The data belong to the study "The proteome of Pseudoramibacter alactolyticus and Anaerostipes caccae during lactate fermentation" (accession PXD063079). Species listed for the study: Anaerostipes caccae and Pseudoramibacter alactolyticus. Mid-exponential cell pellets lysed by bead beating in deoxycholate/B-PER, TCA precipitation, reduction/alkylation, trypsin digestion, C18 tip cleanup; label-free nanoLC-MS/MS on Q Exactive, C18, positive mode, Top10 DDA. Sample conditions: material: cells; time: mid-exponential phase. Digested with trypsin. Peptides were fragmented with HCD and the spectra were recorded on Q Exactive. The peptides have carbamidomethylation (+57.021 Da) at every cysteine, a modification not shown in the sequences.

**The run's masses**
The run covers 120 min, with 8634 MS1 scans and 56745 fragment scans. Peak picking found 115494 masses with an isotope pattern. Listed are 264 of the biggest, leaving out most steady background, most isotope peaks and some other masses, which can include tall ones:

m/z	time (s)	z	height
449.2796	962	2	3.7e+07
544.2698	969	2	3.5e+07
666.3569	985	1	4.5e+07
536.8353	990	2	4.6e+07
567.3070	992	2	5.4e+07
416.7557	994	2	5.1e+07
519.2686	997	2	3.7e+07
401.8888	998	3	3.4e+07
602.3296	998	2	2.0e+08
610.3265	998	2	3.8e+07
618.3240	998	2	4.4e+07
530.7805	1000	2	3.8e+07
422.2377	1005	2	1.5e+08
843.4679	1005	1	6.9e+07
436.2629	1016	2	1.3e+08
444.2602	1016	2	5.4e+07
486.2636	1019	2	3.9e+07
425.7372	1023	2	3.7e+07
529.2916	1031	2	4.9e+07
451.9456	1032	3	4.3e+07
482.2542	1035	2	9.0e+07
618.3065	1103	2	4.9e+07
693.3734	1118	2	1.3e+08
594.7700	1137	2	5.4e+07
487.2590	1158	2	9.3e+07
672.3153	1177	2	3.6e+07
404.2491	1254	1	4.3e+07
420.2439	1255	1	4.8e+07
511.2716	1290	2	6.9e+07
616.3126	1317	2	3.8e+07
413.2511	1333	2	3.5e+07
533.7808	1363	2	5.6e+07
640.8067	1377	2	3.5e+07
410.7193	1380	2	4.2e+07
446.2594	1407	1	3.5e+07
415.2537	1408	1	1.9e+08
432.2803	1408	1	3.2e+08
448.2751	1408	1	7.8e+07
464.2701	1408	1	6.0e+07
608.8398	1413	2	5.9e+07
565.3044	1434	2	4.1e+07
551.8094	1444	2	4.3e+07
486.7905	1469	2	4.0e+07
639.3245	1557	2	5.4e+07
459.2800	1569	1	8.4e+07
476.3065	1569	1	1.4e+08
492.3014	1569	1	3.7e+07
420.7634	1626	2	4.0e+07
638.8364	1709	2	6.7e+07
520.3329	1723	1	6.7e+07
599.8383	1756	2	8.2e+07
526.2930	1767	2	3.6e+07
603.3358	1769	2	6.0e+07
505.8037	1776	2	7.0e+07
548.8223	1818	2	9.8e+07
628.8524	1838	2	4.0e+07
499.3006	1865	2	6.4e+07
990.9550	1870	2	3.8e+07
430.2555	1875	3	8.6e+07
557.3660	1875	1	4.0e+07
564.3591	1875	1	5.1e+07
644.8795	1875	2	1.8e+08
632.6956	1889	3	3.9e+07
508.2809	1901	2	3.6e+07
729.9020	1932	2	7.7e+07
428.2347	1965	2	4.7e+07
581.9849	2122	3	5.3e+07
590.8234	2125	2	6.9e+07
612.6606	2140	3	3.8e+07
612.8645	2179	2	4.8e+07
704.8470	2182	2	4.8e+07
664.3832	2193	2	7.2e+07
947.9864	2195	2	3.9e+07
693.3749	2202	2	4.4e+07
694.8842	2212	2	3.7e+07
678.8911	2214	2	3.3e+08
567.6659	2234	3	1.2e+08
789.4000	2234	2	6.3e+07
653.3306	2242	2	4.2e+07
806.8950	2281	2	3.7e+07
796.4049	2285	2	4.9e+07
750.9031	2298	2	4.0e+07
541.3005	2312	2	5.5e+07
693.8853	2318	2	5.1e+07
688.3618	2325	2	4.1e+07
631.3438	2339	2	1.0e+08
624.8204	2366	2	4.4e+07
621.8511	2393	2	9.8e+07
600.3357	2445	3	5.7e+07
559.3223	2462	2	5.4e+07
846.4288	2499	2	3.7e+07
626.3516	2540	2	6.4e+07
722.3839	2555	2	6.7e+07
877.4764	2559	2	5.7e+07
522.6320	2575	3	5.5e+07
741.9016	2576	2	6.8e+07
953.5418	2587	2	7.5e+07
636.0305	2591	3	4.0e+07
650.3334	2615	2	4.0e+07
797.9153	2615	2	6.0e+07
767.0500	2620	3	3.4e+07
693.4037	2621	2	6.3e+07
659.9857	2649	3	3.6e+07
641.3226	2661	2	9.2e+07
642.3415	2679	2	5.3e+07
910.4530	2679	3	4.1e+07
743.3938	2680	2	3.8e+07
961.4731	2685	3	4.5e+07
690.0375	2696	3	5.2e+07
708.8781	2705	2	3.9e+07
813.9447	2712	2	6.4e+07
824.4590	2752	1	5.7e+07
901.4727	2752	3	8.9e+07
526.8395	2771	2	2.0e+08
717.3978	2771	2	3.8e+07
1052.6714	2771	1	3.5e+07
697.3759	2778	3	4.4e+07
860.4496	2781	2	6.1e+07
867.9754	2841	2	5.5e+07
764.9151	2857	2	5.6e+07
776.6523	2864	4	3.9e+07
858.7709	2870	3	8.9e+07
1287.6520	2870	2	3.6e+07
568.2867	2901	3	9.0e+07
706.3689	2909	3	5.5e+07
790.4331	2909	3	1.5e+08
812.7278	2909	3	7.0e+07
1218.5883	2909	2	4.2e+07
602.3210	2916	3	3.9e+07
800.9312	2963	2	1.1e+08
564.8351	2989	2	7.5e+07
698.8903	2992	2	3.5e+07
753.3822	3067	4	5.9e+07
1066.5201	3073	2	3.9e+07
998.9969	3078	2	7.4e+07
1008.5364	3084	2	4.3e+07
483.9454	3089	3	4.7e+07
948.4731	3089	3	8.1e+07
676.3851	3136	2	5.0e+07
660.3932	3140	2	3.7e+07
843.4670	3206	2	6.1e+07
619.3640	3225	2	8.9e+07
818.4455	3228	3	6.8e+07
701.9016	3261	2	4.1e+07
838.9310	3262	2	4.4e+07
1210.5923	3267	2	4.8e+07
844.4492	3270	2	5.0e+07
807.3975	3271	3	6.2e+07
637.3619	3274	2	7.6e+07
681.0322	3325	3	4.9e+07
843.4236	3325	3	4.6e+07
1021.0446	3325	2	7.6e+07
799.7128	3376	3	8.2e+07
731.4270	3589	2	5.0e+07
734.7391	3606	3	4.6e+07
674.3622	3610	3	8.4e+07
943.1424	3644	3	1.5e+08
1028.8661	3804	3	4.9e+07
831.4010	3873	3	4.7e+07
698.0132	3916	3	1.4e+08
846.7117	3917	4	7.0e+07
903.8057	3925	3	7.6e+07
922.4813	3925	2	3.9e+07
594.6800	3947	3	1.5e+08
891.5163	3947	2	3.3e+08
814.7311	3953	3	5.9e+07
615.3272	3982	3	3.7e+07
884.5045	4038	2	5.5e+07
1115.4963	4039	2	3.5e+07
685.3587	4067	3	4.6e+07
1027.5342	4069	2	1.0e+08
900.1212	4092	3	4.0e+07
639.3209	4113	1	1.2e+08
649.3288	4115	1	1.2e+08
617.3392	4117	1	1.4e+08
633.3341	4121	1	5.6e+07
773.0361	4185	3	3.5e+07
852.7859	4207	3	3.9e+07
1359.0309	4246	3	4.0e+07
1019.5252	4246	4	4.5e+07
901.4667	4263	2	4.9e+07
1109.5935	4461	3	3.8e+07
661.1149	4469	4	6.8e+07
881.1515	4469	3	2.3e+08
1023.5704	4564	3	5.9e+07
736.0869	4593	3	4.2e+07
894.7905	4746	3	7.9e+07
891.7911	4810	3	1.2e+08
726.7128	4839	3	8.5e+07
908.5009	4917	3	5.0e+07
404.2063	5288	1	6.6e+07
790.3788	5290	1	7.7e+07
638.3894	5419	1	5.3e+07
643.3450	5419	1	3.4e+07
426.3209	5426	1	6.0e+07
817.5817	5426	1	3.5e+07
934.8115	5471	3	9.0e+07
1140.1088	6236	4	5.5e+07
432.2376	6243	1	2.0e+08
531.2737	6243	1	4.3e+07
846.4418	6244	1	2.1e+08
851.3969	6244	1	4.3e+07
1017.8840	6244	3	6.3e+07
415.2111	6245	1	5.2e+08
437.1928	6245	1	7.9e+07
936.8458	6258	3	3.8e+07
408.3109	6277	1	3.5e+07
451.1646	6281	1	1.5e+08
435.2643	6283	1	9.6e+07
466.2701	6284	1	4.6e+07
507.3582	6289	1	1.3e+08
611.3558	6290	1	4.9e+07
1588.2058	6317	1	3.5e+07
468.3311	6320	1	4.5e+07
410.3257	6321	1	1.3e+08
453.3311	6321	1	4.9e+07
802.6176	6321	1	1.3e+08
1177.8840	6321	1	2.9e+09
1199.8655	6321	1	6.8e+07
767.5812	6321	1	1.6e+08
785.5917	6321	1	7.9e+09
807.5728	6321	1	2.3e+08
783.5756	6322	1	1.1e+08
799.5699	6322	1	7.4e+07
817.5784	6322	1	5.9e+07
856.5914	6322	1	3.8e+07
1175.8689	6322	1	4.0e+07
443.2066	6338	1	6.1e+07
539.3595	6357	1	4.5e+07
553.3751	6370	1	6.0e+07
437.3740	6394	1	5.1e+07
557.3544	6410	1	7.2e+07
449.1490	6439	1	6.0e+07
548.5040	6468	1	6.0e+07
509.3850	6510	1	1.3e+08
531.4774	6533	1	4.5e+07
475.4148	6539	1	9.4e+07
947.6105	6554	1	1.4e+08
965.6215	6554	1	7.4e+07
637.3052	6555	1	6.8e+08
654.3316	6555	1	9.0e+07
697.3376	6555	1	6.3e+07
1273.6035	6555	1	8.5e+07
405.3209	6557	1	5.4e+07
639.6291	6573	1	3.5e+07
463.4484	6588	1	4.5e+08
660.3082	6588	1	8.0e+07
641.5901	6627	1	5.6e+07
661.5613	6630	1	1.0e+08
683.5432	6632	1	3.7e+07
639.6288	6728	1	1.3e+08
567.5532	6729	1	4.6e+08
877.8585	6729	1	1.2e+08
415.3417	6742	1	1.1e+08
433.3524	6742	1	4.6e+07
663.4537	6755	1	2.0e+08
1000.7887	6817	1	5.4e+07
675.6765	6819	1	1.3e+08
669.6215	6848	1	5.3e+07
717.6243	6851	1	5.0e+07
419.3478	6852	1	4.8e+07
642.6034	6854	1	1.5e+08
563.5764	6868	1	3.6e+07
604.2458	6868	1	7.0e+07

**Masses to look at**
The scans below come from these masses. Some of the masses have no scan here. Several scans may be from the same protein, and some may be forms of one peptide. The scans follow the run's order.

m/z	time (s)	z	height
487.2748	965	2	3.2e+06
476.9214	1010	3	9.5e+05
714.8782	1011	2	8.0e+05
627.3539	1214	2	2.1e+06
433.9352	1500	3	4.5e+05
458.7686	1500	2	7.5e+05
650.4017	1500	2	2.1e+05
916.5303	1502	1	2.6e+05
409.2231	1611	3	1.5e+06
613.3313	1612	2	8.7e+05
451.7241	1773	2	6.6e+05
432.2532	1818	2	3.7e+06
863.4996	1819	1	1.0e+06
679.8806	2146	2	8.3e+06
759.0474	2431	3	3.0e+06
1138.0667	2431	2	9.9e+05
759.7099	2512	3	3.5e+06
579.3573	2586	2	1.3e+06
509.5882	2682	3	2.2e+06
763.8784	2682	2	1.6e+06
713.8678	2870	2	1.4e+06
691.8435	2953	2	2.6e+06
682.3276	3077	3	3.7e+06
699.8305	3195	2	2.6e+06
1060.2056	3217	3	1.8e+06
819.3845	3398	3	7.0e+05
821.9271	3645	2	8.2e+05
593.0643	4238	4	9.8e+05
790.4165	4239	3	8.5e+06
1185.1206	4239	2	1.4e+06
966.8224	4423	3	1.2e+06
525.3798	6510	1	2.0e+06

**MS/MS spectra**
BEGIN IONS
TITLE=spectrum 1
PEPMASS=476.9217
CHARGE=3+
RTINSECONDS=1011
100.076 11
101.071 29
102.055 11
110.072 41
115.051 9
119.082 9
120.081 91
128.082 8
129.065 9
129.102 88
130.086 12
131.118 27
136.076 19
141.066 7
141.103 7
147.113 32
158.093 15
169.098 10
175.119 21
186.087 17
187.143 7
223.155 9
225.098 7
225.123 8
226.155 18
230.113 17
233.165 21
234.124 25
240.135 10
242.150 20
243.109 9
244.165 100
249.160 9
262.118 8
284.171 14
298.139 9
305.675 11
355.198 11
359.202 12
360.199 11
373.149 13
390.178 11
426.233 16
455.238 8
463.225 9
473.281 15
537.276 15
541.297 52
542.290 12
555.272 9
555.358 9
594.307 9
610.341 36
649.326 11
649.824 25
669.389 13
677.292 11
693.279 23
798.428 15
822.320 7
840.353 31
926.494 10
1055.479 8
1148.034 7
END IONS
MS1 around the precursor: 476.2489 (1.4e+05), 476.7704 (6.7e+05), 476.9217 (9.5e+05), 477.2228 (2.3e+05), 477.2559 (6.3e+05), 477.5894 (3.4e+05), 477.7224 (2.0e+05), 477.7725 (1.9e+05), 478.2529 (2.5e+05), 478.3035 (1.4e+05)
Best hit: IQNFQEKPAEPK
Confidence: high, 99%
From: Glucose-1-phosphate adenylyltransferase (glgC, E6MEA4)
Explained peaks: 101.071 = Imm-Q; 102.055 = Imm-E; 120.081 = Imm-F; 129.102 = y1-H2O; 130.086 = y1-NH3; 147.113 = y1; 225.123 = b2-NH3; 226.155 = y2-H2O; 242.150 = b2; 244.165 = y2; 298.139 = int. PAE; 355.198 = y3-H2O; 390.178 = int. QNF; 426.233 = y4-H2O; 455.238 = y8-NH3²⁺; 541.297 = y5; 594.307 = y10²⁺; 649.326 = y11-H2O²⁺; 649.824 = y11-NH3²⁺; 669.389 = y6; 798.428 = y7; 926.494 = y8

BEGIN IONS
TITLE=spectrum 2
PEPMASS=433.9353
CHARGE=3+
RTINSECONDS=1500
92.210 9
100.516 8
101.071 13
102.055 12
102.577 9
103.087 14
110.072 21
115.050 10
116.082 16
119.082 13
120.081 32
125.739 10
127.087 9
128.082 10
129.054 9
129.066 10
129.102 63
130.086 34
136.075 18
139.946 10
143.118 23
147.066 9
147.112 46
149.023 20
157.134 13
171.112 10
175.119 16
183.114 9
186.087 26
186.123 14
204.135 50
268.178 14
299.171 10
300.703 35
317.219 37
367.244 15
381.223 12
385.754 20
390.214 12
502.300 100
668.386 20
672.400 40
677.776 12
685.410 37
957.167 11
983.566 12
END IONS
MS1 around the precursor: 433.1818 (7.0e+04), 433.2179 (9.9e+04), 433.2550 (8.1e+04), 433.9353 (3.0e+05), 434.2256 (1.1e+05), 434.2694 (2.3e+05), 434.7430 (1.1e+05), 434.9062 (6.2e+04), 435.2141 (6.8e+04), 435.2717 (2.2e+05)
Best hit: KRVPFGIGQIGK
Confidence: high, 99%
From: Glycine--tRNA ligase (glyS, E6ME42)
Explained peaks: 101.071 = Imm-Q; 120.081 = Imm-F; 129.102 = y1-H2O; 130.086 = y1-NH3; 143.118 = int. GI-CO; 147.112 = y1; 171.112 = int. GI; 186.087 = int. GQ; 186.123 = y2-H2O; 204.135 = y2; 268.178 = b2-NH3; 299.171 = int. IGQ; 317.219 = y3; 367.244 = b3-NH3; 502.300 = y5; 668.386 = b6-NH3; 672.400 = y7; 685.410 = b6; 983.566 = b9

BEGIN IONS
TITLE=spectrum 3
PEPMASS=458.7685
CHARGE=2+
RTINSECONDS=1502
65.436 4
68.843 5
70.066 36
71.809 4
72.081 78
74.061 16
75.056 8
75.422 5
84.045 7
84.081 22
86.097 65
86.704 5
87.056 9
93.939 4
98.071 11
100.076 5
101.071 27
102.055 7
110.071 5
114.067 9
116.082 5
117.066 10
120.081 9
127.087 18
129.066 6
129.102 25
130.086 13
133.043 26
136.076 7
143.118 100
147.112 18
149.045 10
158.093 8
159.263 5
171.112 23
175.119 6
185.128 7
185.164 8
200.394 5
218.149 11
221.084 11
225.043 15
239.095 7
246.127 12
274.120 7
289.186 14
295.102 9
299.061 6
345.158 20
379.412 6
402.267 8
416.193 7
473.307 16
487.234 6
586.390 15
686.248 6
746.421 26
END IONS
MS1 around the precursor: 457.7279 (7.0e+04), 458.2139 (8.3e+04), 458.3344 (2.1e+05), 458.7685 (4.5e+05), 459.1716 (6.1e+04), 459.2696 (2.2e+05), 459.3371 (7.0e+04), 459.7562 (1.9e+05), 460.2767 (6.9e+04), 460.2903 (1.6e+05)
Best hit: AVCLALAAK
Confidence: high, 99%
From: 3-oxoacyl-[acyl-carrier-protein] reductase (fabG, E6MHX2)
Explained peaks: 72.081 = Imm-V; 84.081 = Imm-K-NH3; 86.097 = Imm-L/I; 129.102 = y1-H2O; 130.086 = y1-NH3; 133.043 = Imm-C(cam); 143.118 = a2; 147.112 = y1; 171.112 = b2; 185.128 = int. LA; 218.149 = y2; 246.127 = int. CL-CO; 274.120 = int. CL; 289.186 = y3; 345.158 = int. CLA; 402.267 = y4; 473.307 = y5; 586.390 = y6; 746.421 = y7

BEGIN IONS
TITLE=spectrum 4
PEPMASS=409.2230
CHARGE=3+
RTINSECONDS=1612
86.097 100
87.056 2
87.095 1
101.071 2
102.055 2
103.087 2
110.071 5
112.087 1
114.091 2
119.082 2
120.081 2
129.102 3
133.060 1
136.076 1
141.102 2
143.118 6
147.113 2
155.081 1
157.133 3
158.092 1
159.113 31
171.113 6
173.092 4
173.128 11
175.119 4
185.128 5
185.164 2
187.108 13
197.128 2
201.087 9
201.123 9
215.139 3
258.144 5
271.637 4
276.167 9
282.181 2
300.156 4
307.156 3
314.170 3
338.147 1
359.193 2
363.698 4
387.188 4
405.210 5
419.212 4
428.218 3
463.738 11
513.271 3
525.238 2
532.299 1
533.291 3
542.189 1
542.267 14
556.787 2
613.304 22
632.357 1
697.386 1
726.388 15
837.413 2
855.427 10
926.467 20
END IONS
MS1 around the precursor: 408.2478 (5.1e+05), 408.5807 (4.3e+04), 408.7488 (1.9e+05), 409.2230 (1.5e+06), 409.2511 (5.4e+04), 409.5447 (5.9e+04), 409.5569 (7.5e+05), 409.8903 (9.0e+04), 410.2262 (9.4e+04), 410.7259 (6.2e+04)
Best hit: ISVAELAHETR
Confidence: high, 99%
From: Rubredoxin (HMP0721_2223, E6MJN8)
Explained peaks: 86.097 = Imm-L/I; 102.055 = Imm-E; 110.071 = Imm-H; 112.087 = Imm-R-NH3; 143.118 = int. VA-CO; 157.133 = int. LA-CO; 158.092 = y1-NH3; 159.113 = int. SV-CO; 171.113 = int. VA; 173.092 = int. AE-CO; 173.128 = a2; 175.119 = y1; 185.128 = int. LA; 187.108 = int. SV; 201.087 = int. AE; 201.123 = b2; 258.144 = int. SVA; 271.637 = y4²⁺; 276.167 = y2; 282.181 = b3-H2O; 300.156 = int. VAE; 307.156 = y5²⁺; 314.170 = int. AEL; 338.147 = int. AHE; 363.698 = y6²⁺; 387.188 = int. SVAE; 405.210 = y3; 419.212 = y7-H2O²⁺; 428.218 = y7²⁺; 463.738 = y8²⁺; 513.271 = y9²⁺; 525.238 = y4-NH3; 542.267 = y4; 556.787 = y10²⁺; 613.304 = y5; 726.388 = y6; 837.413 = y7-H2O; 855.427 = y7; 926.467 = y8

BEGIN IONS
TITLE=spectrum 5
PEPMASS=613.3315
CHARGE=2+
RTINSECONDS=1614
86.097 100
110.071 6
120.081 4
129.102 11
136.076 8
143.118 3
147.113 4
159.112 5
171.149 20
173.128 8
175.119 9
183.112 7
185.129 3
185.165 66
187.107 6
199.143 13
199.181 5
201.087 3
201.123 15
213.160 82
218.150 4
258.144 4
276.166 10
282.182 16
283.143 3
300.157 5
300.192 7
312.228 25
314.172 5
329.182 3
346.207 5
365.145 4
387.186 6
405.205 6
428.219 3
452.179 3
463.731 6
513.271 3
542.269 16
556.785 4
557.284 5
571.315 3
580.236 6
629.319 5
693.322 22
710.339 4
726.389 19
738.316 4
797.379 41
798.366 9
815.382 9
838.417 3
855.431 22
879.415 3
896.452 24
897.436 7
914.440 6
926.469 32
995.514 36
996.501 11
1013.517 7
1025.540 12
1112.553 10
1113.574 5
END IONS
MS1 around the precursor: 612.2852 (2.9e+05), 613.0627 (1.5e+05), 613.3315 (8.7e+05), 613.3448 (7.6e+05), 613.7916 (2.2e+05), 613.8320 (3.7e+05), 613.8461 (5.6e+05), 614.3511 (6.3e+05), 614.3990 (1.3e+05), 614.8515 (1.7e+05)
The same neutral mass as scan 4, in a different charge state and at about the same time. Shared peaks include that scan's y4, y6, y7, y7²⁺, y8, y8²⁺, y9²⁺ and y10²⁺.
Best hit: ISVAELAHETR
Confidence: high, 99%
From: Rubredoxin (HMP0721_2223, E6MJN8)
Explained peaks: 86.097 = Imm-L/I; 110.071 = Imm-H; 173.128 = a2; 175.119 = y1; 183.112 = b2-H2O; 201.123 = b2; 258.144 = int. SVA; 276.166 = y2; 282.182 = b3-H2O; 300.157 = int. VAE; 300.192 = b3; 314.172 = int. AEL; 387.186 = int. SVAE; 405.205 = y3; 428.219 = y7²⁺; 463.731 = y8²⁺; 513.271 = y9²⁺; 542.269 = y4; 556.785 = y10²⁺; 557.284 = y10²⁺ 13C; 726.389 = y6; 855.431 = y7; 926.469 = y8; 1025.540 = y9

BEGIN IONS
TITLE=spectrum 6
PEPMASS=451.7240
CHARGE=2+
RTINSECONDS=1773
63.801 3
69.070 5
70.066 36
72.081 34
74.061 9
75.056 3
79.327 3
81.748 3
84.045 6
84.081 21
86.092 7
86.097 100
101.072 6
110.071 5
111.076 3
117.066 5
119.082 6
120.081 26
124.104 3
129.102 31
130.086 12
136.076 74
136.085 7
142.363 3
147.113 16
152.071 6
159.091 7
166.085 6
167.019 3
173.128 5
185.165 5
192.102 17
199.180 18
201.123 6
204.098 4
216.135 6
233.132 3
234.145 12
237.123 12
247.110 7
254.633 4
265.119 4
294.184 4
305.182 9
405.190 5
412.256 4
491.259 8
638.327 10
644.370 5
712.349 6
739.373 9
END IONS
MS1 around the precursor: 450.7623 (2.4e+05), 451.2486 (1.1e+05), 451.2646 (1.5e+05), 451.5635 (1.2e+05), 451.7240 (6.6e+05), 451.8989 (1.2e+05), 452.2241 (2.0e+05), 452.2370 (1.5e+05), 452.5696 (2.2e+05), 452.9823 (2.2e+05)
Best hit: YTFWASK
Confidence: high, 99%
From: Rubredoxin (HMP0721_2223, E6MJN8)
Explained peaks: 74.061 = Imm-T; 84.081 = Imm-K-NH3; 120.081 = Imm-F; 129.102 = y1-H2O; 130.086 = y1-NH3; 136.076 = Imm-Y; 147.113 = y1; 159.091 = Imm-W; 216.135 = y2-H2O; 234.145 = y2; 237.123 = a2; 247.110 = b2-H2O; 265.119 = b2; 305.182 = y3; 405.190 = int. FWA; 491.259 = y4; 638.327 = y5; 739.373 = y6

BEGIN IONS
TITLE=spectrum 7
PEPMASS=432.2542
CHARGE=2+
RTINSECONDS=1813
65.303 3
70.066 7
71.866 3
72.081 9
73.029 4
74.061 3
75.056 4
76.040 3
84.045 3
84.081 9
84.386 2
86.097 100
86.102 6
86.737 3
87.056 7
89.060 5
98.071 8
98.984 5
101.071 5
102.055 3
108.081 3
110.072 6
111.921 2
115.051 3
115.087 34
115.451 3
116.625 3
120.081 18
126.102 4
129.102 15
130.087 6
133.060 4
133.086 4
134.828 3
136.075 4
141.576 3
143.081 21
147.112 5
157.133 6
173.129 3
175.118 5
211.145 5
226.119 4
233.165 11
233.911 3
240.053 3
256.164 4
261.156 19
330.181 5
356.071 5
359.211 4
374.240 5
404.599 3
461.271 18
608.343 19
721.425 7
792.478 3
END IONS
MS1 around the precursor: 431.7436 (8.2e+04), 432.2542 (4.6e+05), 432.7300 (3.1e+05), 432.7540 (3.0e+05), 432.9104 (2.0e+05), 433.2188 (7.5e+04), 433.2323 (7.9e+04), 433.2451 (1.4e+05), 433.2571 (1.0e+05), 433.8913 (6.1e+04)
Best hit: AALFSLNK
Confidence: high, 99%
From: Ferritin (HMP0721_1703, E6MHZ8)
Explained peaks: 84.081 = Imm-K-NH3; 86.097 = Imm-L/I; 87.056 = Imm-N; 115.087 = a2; 120.081 = Imm-F; 129.102 = y1-H2O; 130.087 = y1-NH3; 143.081 = b2; 147.112 = y1; 256.164 = b3; 261.156 = y2; 374.240 = y3; 461.271 = y4; 608.343 = y5; 721.425 = y6

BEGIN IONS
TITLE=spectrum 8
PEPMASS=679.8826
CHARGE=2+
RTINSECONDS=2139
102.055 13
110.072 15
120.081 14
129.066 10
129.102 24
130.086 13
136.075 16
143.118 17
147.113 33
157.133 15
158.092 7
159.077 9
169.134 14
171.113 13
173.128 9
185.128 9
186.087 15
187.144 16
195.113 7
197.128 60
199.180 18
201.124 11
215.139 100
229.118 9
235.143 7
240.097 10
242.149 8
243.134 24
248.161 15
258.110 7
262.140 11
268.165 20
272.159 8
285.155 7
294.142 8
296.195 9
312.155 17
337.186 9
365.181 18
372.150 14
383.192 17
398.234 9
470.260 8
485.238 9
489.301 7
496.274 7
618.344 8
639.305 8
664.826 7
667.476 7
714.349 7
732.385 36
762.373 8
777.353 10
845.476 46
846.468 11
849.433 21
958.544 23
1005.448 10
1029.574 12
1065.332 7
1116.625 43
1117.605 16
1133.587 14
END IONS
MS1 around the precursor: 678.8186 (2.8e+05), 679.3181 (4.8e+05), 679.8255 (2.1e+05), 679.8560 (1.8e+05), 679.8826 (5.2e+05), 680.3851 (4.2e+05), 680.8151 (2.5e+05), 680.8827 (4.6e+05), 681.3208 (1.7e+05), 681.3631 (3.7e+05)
Best hit: EISALLNEQITK
Confidence: high, 99%
From: Ferritin (HMP0721_1703, E6MHZ8)
Explained peaks: 102.055 = a1; 129.102 = y1-H2O; 130.086 = y1-NH3; 147.113 = y1; 157.133 = int. AL-CO; 159.077 = int. SA; 173.128 = int. IS-CO; 185.128 = int. AL; 201.124 = int. IS; 215.139 = a2; 240.097 = int. EQ-H2O; 242.149 = int. QI; 243.134 = b2; 248.161 = y2; 258.110 = int. EQ; 272.159 = int. ISA; 312.155 = b3-H2O; 372.150 = int. NEQ; 383.192 = b4-H2O; 470.260 = int. LLNE; 485.238 = int. LNEQ; 489.301 = y4; 496.274 = b5-H2O; 618.344 = y5; 732.385 = y6; 845.476 = y7; 958.544 = y8; 1116.625 = y10

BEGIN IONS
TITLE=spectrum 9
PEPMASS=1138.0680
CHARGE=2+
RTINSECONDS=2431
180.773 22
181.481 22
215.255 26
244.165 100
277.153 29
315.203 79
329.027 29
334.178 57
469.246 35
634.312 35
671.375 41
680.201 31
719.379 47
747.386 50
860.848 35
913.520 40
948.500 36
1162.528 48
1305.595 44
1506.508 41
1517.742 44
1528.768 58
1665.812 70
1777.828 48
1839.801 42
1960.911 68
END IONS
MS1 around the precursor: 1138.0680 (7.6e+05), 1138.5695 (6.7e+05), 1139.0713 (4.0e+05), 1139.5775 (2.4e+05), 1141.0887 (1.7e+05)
Best hit: IYGYLHDNGETVELGALDAPK
Confidence: fairly high, 90%
From: Ferritin (HMP0721_1703, E6MHZ8)
Explained peaks: 244.165 = y2; 277.153 = b2; 315.203 = y3; 334.178 = b3; 671.375 = y7; 747.386 = b6; 1162.528 = b10; 1528.768 = y15; 1665.812 = y16; 1960.911 = b18

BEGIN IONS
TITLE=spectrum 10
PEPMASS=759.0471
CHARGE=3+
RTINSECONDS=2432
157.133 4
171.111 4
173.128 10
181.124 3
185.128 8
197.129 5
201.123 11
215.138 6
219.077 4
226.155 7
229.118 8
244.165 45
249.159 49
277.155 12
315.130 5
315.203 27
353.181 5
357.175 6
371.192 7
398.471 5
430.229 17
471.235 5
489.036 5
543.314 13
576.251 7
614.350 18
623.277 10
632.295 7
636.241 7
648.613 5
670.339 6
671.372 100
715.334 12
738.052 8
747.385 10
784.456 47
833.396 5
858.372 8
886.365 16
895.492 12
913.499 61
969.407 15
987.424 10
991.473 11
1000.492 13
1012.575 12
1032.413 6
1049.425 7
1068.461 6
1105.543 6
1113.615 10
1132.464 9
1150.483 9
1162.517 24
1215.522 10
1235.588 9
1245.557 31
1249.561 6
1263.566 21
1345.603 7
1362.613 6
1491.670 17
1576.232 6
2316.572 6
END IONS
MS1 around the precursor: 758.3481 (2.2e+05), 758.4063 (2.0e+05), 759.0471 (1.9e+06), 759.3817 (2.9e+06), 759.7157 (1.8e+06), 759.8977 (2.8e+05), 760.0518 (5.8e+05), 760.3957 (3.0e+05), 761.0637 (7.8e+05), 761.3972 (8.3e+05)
Same neutral mass as scan 9, at another charge and at about the same time. The peaks in common include that scan's b2, b6, b10, y2, y3 and y7.
Best hit: IYGYLHDNGETVELGALDAPK
Confidence: high, 99%
From: Ferritin (HMP0721_1703, E6MHZ8)
Explained peaks: 157.133 = int. AL-CO; 171.111 = int. LG; 173.128 = int. TV-CO; 185.128 = int. AL; 201.123 = int. TV; 226.155 = y2-H2O; 229.118 = int. VE; 244.165 = y2; 249.159 = a2; 277.155 = b2; 315.203 = y3; 357.175 = int. GALD; 371.192 = int. ELGA; 430.229 = y4; 471.235 = int. GYLH; 543.314 = y5; 614.350 = y6; 623.277 = b11-H2O²⁺; 671.372 = y7; 747.385 = b6; 784.456 = y8; 895.492 = y9-H2O; 913.499 = y9; 991.473 = y19-NH3²⁺; 1012.575 = y10; 1113.615 = y11; 1162.517 = b10; 1245.557 = b11-H2O; 1263.566 = b11; 1345.603 = b12-NH3; 1491.670 = b13

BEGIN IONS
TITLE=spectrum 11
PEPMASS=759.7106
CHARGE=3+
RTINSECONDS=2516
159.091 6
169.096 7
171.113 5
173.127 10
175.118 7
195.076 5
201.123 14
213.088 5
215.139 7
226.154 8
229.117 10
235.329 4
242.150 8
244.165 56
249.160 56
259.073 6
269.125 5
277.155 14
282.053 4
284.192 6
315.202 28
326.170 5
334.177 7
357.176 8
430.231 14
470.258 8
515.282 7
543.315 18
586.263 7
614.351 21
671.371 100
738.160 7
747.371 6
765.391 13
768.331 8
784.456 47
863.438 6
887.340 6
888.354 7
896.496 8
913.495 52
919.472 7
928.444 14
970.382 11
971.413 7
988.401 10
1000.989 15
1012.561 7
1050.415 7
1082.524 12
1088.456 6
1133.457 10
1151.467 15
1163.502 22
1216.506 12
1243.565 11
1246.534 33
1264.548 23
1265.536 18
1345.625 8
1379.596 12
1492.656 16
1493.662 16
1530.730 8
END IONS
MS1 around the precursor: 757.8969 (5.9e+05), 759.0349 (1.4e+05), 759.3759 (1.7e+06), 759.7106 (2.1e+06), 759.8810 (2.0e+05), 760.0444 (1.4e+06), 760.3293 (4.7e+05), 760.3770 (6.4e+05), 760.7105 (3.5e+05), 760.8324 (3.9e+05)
Best hit: IYGYLHDN[Deamidated]GETVELGALDAPK as its M+1 isotope
Confidence: fairly high, 90%
From: Ferritin (HMP0721_1703, E6MHZ8)
Explained peaks: 169.096 = int. AP; 171.113 = int. LG; 173.127 = int. TV-CO; 201.123 = int. TV; 226.154 = y2-H2O; 229.117 = int. VE; 242.150 = int. LGA; 244.165 = y2; 249.160 = a2; 277.155 = b2; 315.202 = y3; 334.177 = b3; 357.176 = int. GALD; 430.231 = y4; 543.315 = y5; 614.351 = y6; 671.371 = y7; 784.456 = y8; 913.495 = y9; 1012.561 = y10; 1163.502 = b10; 1246.534 = b11-H2O; 1264.548 = b11; 1492.656 = b13; 1493.662 = b13 13C

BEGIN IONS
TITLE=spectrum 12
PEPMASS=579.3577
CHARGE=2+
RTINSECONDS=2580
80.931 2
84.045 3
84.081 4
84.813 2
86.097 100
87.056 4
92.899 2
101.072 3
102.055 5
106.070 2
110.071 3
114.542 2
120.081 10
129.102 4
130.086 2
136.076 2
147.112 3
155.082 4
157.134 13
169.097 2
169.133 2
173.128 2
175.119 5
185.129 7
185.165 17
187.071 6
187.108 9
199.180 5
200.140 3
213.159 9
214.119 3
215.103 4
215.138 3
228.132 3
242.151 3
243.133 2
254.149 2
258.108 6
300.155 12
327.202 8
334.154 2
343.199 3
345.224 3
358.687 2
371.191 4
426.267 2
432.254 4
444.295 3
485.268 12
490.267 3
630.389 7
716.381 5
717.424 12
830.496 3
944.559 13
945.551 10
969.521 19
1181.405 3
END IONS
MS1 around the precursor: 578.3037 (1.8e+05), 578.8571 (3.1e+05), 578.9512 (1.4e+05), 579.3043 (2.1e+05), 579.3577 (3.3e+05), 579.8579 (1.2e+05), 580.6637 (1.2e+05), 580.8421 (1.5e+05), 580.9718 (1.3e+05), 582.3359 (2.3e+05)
Best hit: IVNLSSVVGLR as its M+1 isotope
Confidence: high, 99%
From: 3-oxoacyl-[acyl-carrier-protein] reductase (fabG, E6MHX2)
Explained peaks: 86.097 = Imm-L/I; 87.056 = Imm-N; 169.097 = int. SV-H2O; 175.119 = y1; 185.165 = a2; 187.108 = int. SV; 200.140 = int. NL-CO; 213.159 = b2; 214.119 = int. VN; 228.132 = int. NL; 327.202 = b3; 343.199 = int. SVVG; 345.224 = y3; 444.295 = y4; 630.389 = y6; 717.424 = y7; 830.496 = y8; 944.559 = y9

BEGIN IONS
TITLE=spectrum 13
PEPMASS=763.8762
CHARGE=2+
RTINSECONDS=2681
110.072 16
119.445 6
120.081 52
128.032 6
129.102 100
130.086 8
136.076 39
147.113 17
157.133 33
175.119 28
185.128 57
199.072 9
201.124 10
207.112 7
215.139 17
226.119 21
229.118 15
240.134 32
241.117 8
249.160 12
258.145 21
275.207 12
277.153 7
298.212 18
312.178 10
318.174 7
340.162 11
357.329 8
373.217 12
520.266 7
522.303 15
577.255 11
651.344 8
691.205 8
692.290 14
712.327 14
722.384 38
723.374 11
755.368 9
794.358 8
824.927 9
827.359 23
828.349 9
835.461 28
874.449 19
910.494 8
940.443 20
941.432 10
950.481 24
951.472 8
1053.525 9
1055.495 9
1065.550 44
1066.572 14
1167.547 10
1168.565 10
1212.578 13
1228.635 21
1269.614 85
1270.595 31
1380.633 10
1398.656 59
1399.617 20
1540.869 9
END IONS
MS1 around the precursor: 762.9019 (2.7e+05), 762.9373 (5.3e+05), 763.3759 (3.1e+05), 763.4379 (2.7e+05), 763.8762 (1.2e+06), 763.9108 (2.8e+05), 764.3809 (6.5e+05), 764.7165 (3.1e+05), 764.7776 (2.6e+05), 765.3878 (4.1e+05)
Best hit: KEGFDDIAESFIR
Confidence: high, 99%
From: Rubredoxin (HMP0721_2223, E6MJN8)
Explained peaks: 120.081 = Imm-F; 175.119 = y1; 240.134 = b2-H2O; 241.117 = b2-NH3; 258.145 = b2; 522.303 = y4; 577.255 = b5; 651.344 = y5; 692.290 = b6; 722.384 = y6; 755.368 = precursor-NH3²⁺; 835.461 = y7; 950.481 = y8; 1212.578 = y10; 1269.614 = y11; 1380.633 = y12-H2O; 1398.656 = y12

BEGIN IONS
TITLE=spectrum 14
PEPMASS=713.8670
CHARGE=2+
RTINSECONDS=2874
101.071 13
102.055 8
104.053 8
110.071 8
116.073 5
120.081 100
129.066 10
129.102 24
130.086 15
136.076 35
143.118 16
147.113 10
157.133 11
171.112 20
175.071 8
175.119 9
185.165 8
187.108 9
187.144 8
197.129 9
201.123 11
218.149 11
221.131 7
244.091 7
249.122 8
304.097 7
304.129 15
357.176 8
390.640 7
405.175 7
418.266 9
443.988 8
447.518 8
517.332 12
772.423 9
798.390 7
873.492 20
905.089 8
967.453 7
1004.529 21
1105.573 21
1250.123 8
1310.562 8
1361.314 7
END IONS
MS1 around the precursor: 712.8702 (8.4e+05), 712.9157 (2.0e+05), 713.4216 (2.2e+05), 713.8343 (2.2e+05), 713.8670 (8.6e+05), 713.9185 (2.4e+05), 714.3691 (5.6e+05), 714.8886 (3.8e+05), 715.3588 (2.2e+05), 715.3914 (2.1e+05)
Best hit: SSFTMNEIVSLAK
Confidence: high, 99%
From: Glycine--tRNA ligase (glyS, E6ME42)
Explained peaks: 102.055 = Imm-E; 104.053 = Imm-M; 120.081 = Imm-F; 129.102 = y1-H2O; 130.086 = y1-NH3; 147.113 = y1; 175.071 = b2; 187.108 = int. VS; 201.123 = y2-NH3; 218.149 = y2; 244.091 = int. NE; 249.122 = int. FT; 304.129 = b3-H2O; 357.176 = int. NEI; 405.175 = b4-H2O; 418.266 = y4; 517.332 = y5; 873.492 = y8; 1004.529 = y9; 1105.573 = y10

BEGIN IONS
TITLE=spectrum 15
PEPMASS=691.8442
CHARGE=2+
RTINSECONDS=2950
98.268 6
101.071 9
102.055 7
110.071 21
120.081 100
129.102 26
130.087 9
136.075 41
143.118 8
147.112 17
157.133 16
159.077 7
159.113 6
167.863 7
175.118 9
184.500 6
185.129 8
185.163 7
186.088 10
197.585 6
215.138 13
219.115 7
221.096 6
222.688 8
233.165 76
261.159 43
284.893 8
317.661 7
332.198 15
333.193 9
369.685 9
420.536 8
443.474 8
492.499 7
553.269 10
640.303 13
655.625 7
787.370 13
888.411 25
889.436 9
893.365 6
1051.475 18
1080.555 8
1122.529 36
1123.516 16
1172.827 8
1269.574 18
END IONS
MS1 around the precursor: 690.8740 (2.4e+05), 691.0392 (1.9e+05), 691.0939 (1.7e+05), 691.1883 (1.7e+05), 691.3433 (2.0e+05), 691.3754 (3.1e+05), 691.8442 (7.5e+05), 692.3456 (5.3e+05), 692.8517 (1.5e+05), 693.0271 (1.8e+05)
Best hit: IFAYTFSGYWK
Confidence: high, 99%
From: Glucose-1-phosphate adenylyltransferase (glgC, E6MEA4)
Explained peaks: 120.081 = Imm-F; 129.102 = y1-H2O; 130.087 = y1-NH3; 136.075 = Imm-Y; 147.112 = y1; 233.165 = a2; 261.159 = b2; 332.198 = b3; 333.193 = y2; 553.269 = y4; 640.303 = y5; 787.370 = y6; 888.411 = y7; 1051.475 = y8; 1122.529 = y9; 1269.574 = y10

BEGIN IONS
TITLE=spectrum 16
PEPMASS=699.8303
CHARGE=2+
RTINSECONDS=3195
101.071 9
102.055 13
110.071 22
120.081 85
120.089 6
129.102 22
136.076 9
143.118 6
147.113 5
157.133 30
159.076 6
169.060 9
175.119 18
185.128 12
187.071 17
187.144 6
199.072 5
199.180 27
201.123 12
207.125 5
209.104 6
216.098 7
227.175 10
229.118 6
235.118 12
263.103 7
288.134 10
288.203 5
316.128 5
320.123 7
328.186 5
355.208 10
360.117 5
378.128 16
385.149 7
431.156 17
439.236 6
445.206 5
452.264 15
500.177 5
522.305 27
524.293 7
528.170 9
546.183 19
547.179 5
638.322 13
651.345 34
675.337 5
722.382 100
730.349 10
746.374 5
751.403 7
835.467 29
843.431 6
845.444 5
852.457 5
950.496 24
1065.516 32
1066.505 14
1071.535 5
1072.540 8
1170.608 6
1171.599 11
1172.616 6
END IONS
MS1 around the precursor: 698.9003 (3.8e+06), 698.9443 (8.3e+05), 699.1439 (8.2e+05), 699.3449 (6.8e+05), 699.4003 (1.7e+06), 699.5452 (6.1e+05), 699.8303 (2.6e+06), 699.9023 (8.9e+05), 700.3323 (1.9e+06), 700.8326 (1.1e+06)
Compared with scan 13, this peptide measures about 128.09 Da lighter. Shared peaks include scan 13's y1, y4, y5, y6, y7 and y8.
Best hit: EGFDDIAESFIR
Confidence: high, 99%
From: Rubredoxin (HMP0721_2223, E6MJN8)
Explained peaks: 102.055 = a1; 120.081 = Imm-F; 157.133 = int. IA-CO; 159.076 = a2; 169.060 = b2-H2O; 175.119 = y1; 185.128 = int. IA; 187.071 = b2; 201.123 = int. DI-CO; 229.118 = int. DI; 263.103 = int. FD; 288.203 = y2; 316.128 = b3-H2O; 320.123 = int. GFD; 378.128 = int. FDD; 431.156 = b4-H2O; 522.305 = y4; 546.183 = b5-H2O; 651.345 = y5; 722.382 = y6; 835.467 = y7; 950.496 = y8; 1065.516 = y9

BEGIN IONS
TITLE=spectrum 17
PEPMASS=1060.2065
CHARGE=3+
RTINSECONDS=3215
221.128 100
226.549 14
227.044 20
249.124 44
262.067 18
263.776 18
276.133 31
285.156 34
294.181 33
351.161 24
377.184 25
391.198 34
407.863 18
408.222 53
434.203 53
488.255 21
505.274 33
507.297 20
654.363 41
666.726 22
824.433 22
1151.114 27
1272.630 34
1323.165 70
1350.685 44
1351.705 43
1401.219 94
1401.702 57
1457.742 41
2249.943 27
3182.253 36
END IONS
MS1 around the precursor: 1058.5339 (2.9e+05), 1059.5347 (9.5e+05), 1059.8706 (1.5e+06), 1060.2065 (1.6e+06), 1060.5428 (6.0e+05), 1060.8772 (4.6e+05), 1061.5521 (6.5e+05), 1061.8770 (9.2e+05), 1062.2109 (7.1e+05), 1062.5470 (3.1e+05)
Best hit: TFQGVTEDSTSQLYLRPETAQ[Deamidated]GIFVNFK as its M+1 isotope
Confidence: low, 50%
Also possible: TFQGVTEDSTSQ[Deamidated]LYLRPETAQGIFVNFK as its M+1 isotope, very low, 35%; another sequence or form, very low, 15%
From: Glycine--tRNA ligase (glyS, E6ME42)
Explained peaks for the leading candidate: 221.128 = a2; 249.124 = b2; 276.133 = int. FQ; 285.156 = int. QGV; 294.181 = y2; 377.184 = b3; 391.198 = y3-NH3; 408.222 = y3; 434.203 = b4; 507.297 = y4; 654.363 = y5; 1272.630 = y22²⁺; 1323.165 = y23²⁺; 1351.705 = y12; 1401.219 = y25²⁺

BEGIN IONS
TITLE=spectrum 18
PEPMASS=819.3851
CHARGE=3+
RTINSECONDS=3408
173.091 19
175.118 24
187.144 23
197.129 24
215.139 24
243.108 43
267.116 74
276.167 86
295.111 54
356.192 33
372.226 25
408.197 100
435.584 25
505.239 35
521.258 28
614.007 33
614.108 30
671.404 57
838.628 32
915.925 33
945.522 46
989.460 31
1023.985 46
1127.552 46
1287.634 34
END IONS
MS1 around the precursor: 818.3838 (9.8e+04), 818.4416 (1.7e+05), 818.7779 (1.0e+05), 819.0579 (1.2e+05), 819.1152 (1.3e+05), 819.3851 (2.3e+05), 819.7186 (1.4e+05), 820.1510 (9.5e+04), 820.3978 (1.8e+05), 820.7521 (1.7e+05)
Best hit: M[Oxidation]FLAFLCDALEHEKLDGGDTR as its M+2 isotope
Confidence: fairly high, 90%
From: Glycine--tRNA ligase (glyS, E6ME42)
Explained peaks: 175.118 = y1; 267.116 = a2; 276.167 = y2; 295.111 = b2; 408.197 = b3; 505.239 = y5; 1023.985 = y18²⁺; 1127.552 = y10

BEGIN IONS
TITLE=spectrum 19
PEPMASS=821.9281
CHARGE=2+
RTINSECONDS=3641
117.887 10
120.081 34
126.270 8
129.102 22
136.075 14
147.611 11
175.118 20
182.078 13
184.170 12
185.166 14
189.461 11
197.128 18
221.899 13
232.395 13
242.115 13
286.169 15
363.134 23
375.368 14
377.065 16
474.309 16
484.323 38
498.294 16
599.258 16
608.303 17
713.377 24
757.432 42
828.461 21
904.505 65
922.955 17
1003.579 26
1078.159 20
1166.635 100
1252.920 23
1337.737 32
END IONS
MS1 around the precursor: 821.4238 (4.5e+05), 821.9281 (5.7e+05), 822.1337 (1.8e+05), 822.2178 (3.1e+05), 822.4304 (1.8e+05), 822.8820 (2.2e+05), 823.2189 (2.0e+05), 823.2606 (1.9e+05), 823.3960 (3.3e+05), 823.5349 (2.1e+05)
Best hit: ASM[Oxidation]GIYVFSWPVLR as its M+1 isotope
Confidence: high, 99%
From: Glucose-1-phosphate adenylyltransferase (glgC, E6MEA4)
Explained peaks: 120.081 = Imm-F; 136.075 = Imm-Y; 175.118 = y1; 197.128 = int. PV; 242.115 = b3-CH4SO; 363.134 = b4; 484.323 = y4; 757.432 = y6; 904.505 = y7; 1003.579 = y8; 1166.635 = y9

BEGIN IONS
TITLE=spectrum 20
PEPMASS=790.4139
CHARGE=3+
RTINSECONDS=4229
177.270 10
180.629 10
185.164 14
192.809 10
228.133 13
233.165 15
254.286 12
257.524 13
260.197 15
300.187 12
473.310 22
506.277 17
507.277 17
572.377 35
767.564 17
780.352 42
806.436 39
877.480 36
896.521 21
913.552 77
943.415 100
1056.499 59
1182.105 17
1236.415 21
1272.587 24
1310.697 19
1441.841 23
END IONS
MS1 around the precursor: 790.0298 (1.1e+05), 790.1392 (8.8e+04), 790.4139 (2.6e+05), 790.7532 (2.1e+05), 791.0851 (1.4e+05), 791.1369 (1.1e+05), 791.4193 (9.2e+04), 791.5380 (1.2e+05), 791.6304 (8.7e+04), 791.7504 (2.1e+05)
Best hit: AALEHEEYITDAINNIVAAAIK
Confidence: fairly high, 90%
From: Ferritin (HMP0721_1703, E6MHZ8)
Explained peaks: 228.133 = int. IN; 260.197 = y2; 473.310 = y5; 572.377 = y6; 780.352 = b7; 896.521 = y9-NH3; 913.552 = y9; 943.415 = b8; 1056.499 = b9; 1272.587 = b11

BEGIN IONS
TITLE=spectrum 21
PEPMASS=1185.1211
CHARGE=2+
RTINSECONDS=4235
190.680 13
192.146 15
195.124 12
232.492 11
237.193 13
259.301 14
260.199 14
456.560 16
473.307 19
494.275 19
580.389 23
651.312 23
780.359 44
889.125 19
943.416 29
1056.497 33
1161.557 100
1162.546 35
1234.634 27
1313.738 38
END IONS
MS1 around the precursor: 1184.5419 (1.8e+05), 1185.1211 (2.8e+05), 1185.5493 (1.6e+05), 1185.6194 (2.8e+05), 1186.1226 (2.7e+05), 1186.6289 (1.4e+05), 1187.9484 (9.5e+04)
Same neutral mass as scan 20, at another charge and at about the same time. The peaks in common include that scan's b7, b8, b9, y2 and y5.
Best hit: AALEHEEYITDAINNIVAAAIK
Confidence: fairly high, 90%
From: Ferritin (HMP0721_1703, E6MHZ8)
Explained peaks: 260.199 = y2; 473.307 = y5; 651.312 = b6; 780.359 = b7; 943.416 = b8; 1056.497 = b9; 1313.738 = y13

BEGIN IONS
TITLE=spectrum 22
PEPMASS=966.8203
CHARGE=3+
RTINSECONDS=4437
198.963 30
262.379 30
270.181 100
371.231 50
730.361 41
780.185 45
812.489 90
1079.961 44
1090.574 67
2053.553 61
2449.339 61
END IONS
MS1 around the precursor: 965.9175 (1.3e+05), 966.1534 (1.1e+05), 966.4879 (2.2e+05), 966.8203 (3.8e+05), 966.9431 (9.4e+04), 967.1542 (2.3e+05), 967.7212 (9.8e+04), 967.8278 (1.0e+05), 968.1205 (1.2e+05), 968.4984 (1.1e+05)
Best hit: GIVFPGSEIYDGLANSWDYGPIGVEIK as its M+2 isotope
Confidence: low, 55%
Also possible: another sequence or form, low, 45%
From: Glycine--tRNA ligase (glyS, E6ME42), if the peptide is right
Explained peaks: 270.181 = b3; 371.231 = y3-H2O; 730.361 = y13-H2O²⁺; 812.489 = y8; 1090.574 = y10

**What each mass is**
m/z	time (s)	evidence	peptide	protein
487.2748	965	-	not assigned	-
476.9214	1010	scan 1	IQNFQEKPAEPK	glgC
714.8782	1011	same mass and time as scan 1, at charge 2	IQNFQEKPAEPK	glgC
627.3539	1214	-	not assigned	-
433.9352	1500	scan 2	KRVPFGIGQIGK	glyS
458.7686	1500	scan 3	AVCLALAAK	fabG
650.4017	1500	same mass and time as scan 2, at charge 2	KRVPFGIGQIGK	glyS
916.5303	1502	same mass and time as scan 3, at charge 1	AVCLALAAK	fabG
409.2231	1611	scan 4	ISVAELAHETR	Rubredoxin (E6MJN8)
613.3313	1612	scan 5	ISVAELAHETR	Rubredoxin (E6MJN8)
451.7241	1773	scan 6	YTFWASK	Rubredoxin (E6MJN8)
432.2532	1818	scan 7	AALFSLNK	Ferritin (E6MHZ8)
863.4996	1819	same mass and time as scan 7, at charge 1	AALFSLNK	Ferritin (E6MHZ8)
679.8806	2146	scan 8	EISALLNEQITK	Ferritin (E6MHZ8)
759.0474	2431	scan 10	IYGYLHDNGETVELGALDAPK	Ferritin (E6MHZ8)
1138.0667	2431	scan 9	IYGYLHDNGETVELGALDAPK	Ferritin (E6MHZ8)
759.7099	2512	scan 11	IYGYLHDN[Deamidated]GETVELGALDAPK as its M+1 isotope	Ferritin (E6MHZ8)
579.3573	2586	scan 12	IVNLSSVVGLR as its M+1 isotope	fabG
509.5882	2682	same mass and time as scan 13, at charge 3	KEGFDDIAESFIR	Rubredoxin (E6MJN8)
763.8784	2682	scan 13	KEGFDDIAESFIR	Rubredoxin (E6MJN8)
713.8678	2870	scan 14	SSFTMNEIVSLAK	glyS
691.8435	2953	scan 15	IFAYTFSGYWK	glgC
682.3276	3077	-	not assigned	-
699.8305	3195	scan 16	EGFDDIAESFIR	Rubredoxin (E6MJN8)
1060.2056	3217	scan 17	TFQGVTEDSTSQLYLRPETAQ[Deamidated]GIFVNFK as its M+1 isotope (uncertain)	glyS
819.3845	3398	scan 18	M[Oxidation]FLAFLCDALEHEKLDGGDTR as its M+2 isotope	glyS
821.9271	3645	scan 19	ASM[Oxidation]GIYVFSWPVLR as its M+1 isotope	glgC
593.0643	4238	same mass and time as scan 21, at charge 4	AALEHEEYITDAINNIVAAAIK	Ferritin (E6MHZ8)
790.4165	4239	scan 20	AALEHEEYITDAINNIVAAAIK	Ferritin (E6MHZ8)
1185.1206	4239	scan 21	AALEHEEYITDAINNIVAAAIK	Ferritin (E6MHZ8)
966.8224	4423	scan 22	GIVFPGSEIYDGLANSWDYGPIGVEIK as its M+2 isotope (uncertain)	glyS, if the peptide is right
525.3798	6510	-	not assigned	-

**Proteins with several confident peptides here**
- Scans 1, 15 and 19: 3 peptides of Glucose-1-phosphate adenylyltransferase (glgC, E6MEA4). These scans cover residues 174-185, 189-202 and 233-243 of its 374 residues.
- Scans 2, 14, 17 and 18: 4 peptides of Glycine--tRNA ligase (glyS, E6ME42). These scans cover residues 2-14, 156-183, 191-202 and 337-357 of its 461 residues. Scan 22 may belong here too.
- Scans 3 and 12: 2 peptides of 3-oxoacyl-[acyl-carrier-protein] reductase (fabG, E6MHX2). These scans cover residues 23-31 and 142-152 of its 252 residues.
- Scans 4, 5, 6, 13 and 16: 4 peptides of Rubredoxin (HMP0721_2223, E6MJN8). These scans cover residues 27-33 and 119-142 of its 200 residues.
- Scans 7, 8, 9, 10, 11, 20 and 21: 4 peptides of Ferritin (HMP0721_1703, E6MHZ8). These scans cover residues 4-15, 56-76, 88-109 and 148-155 of its 162 residues.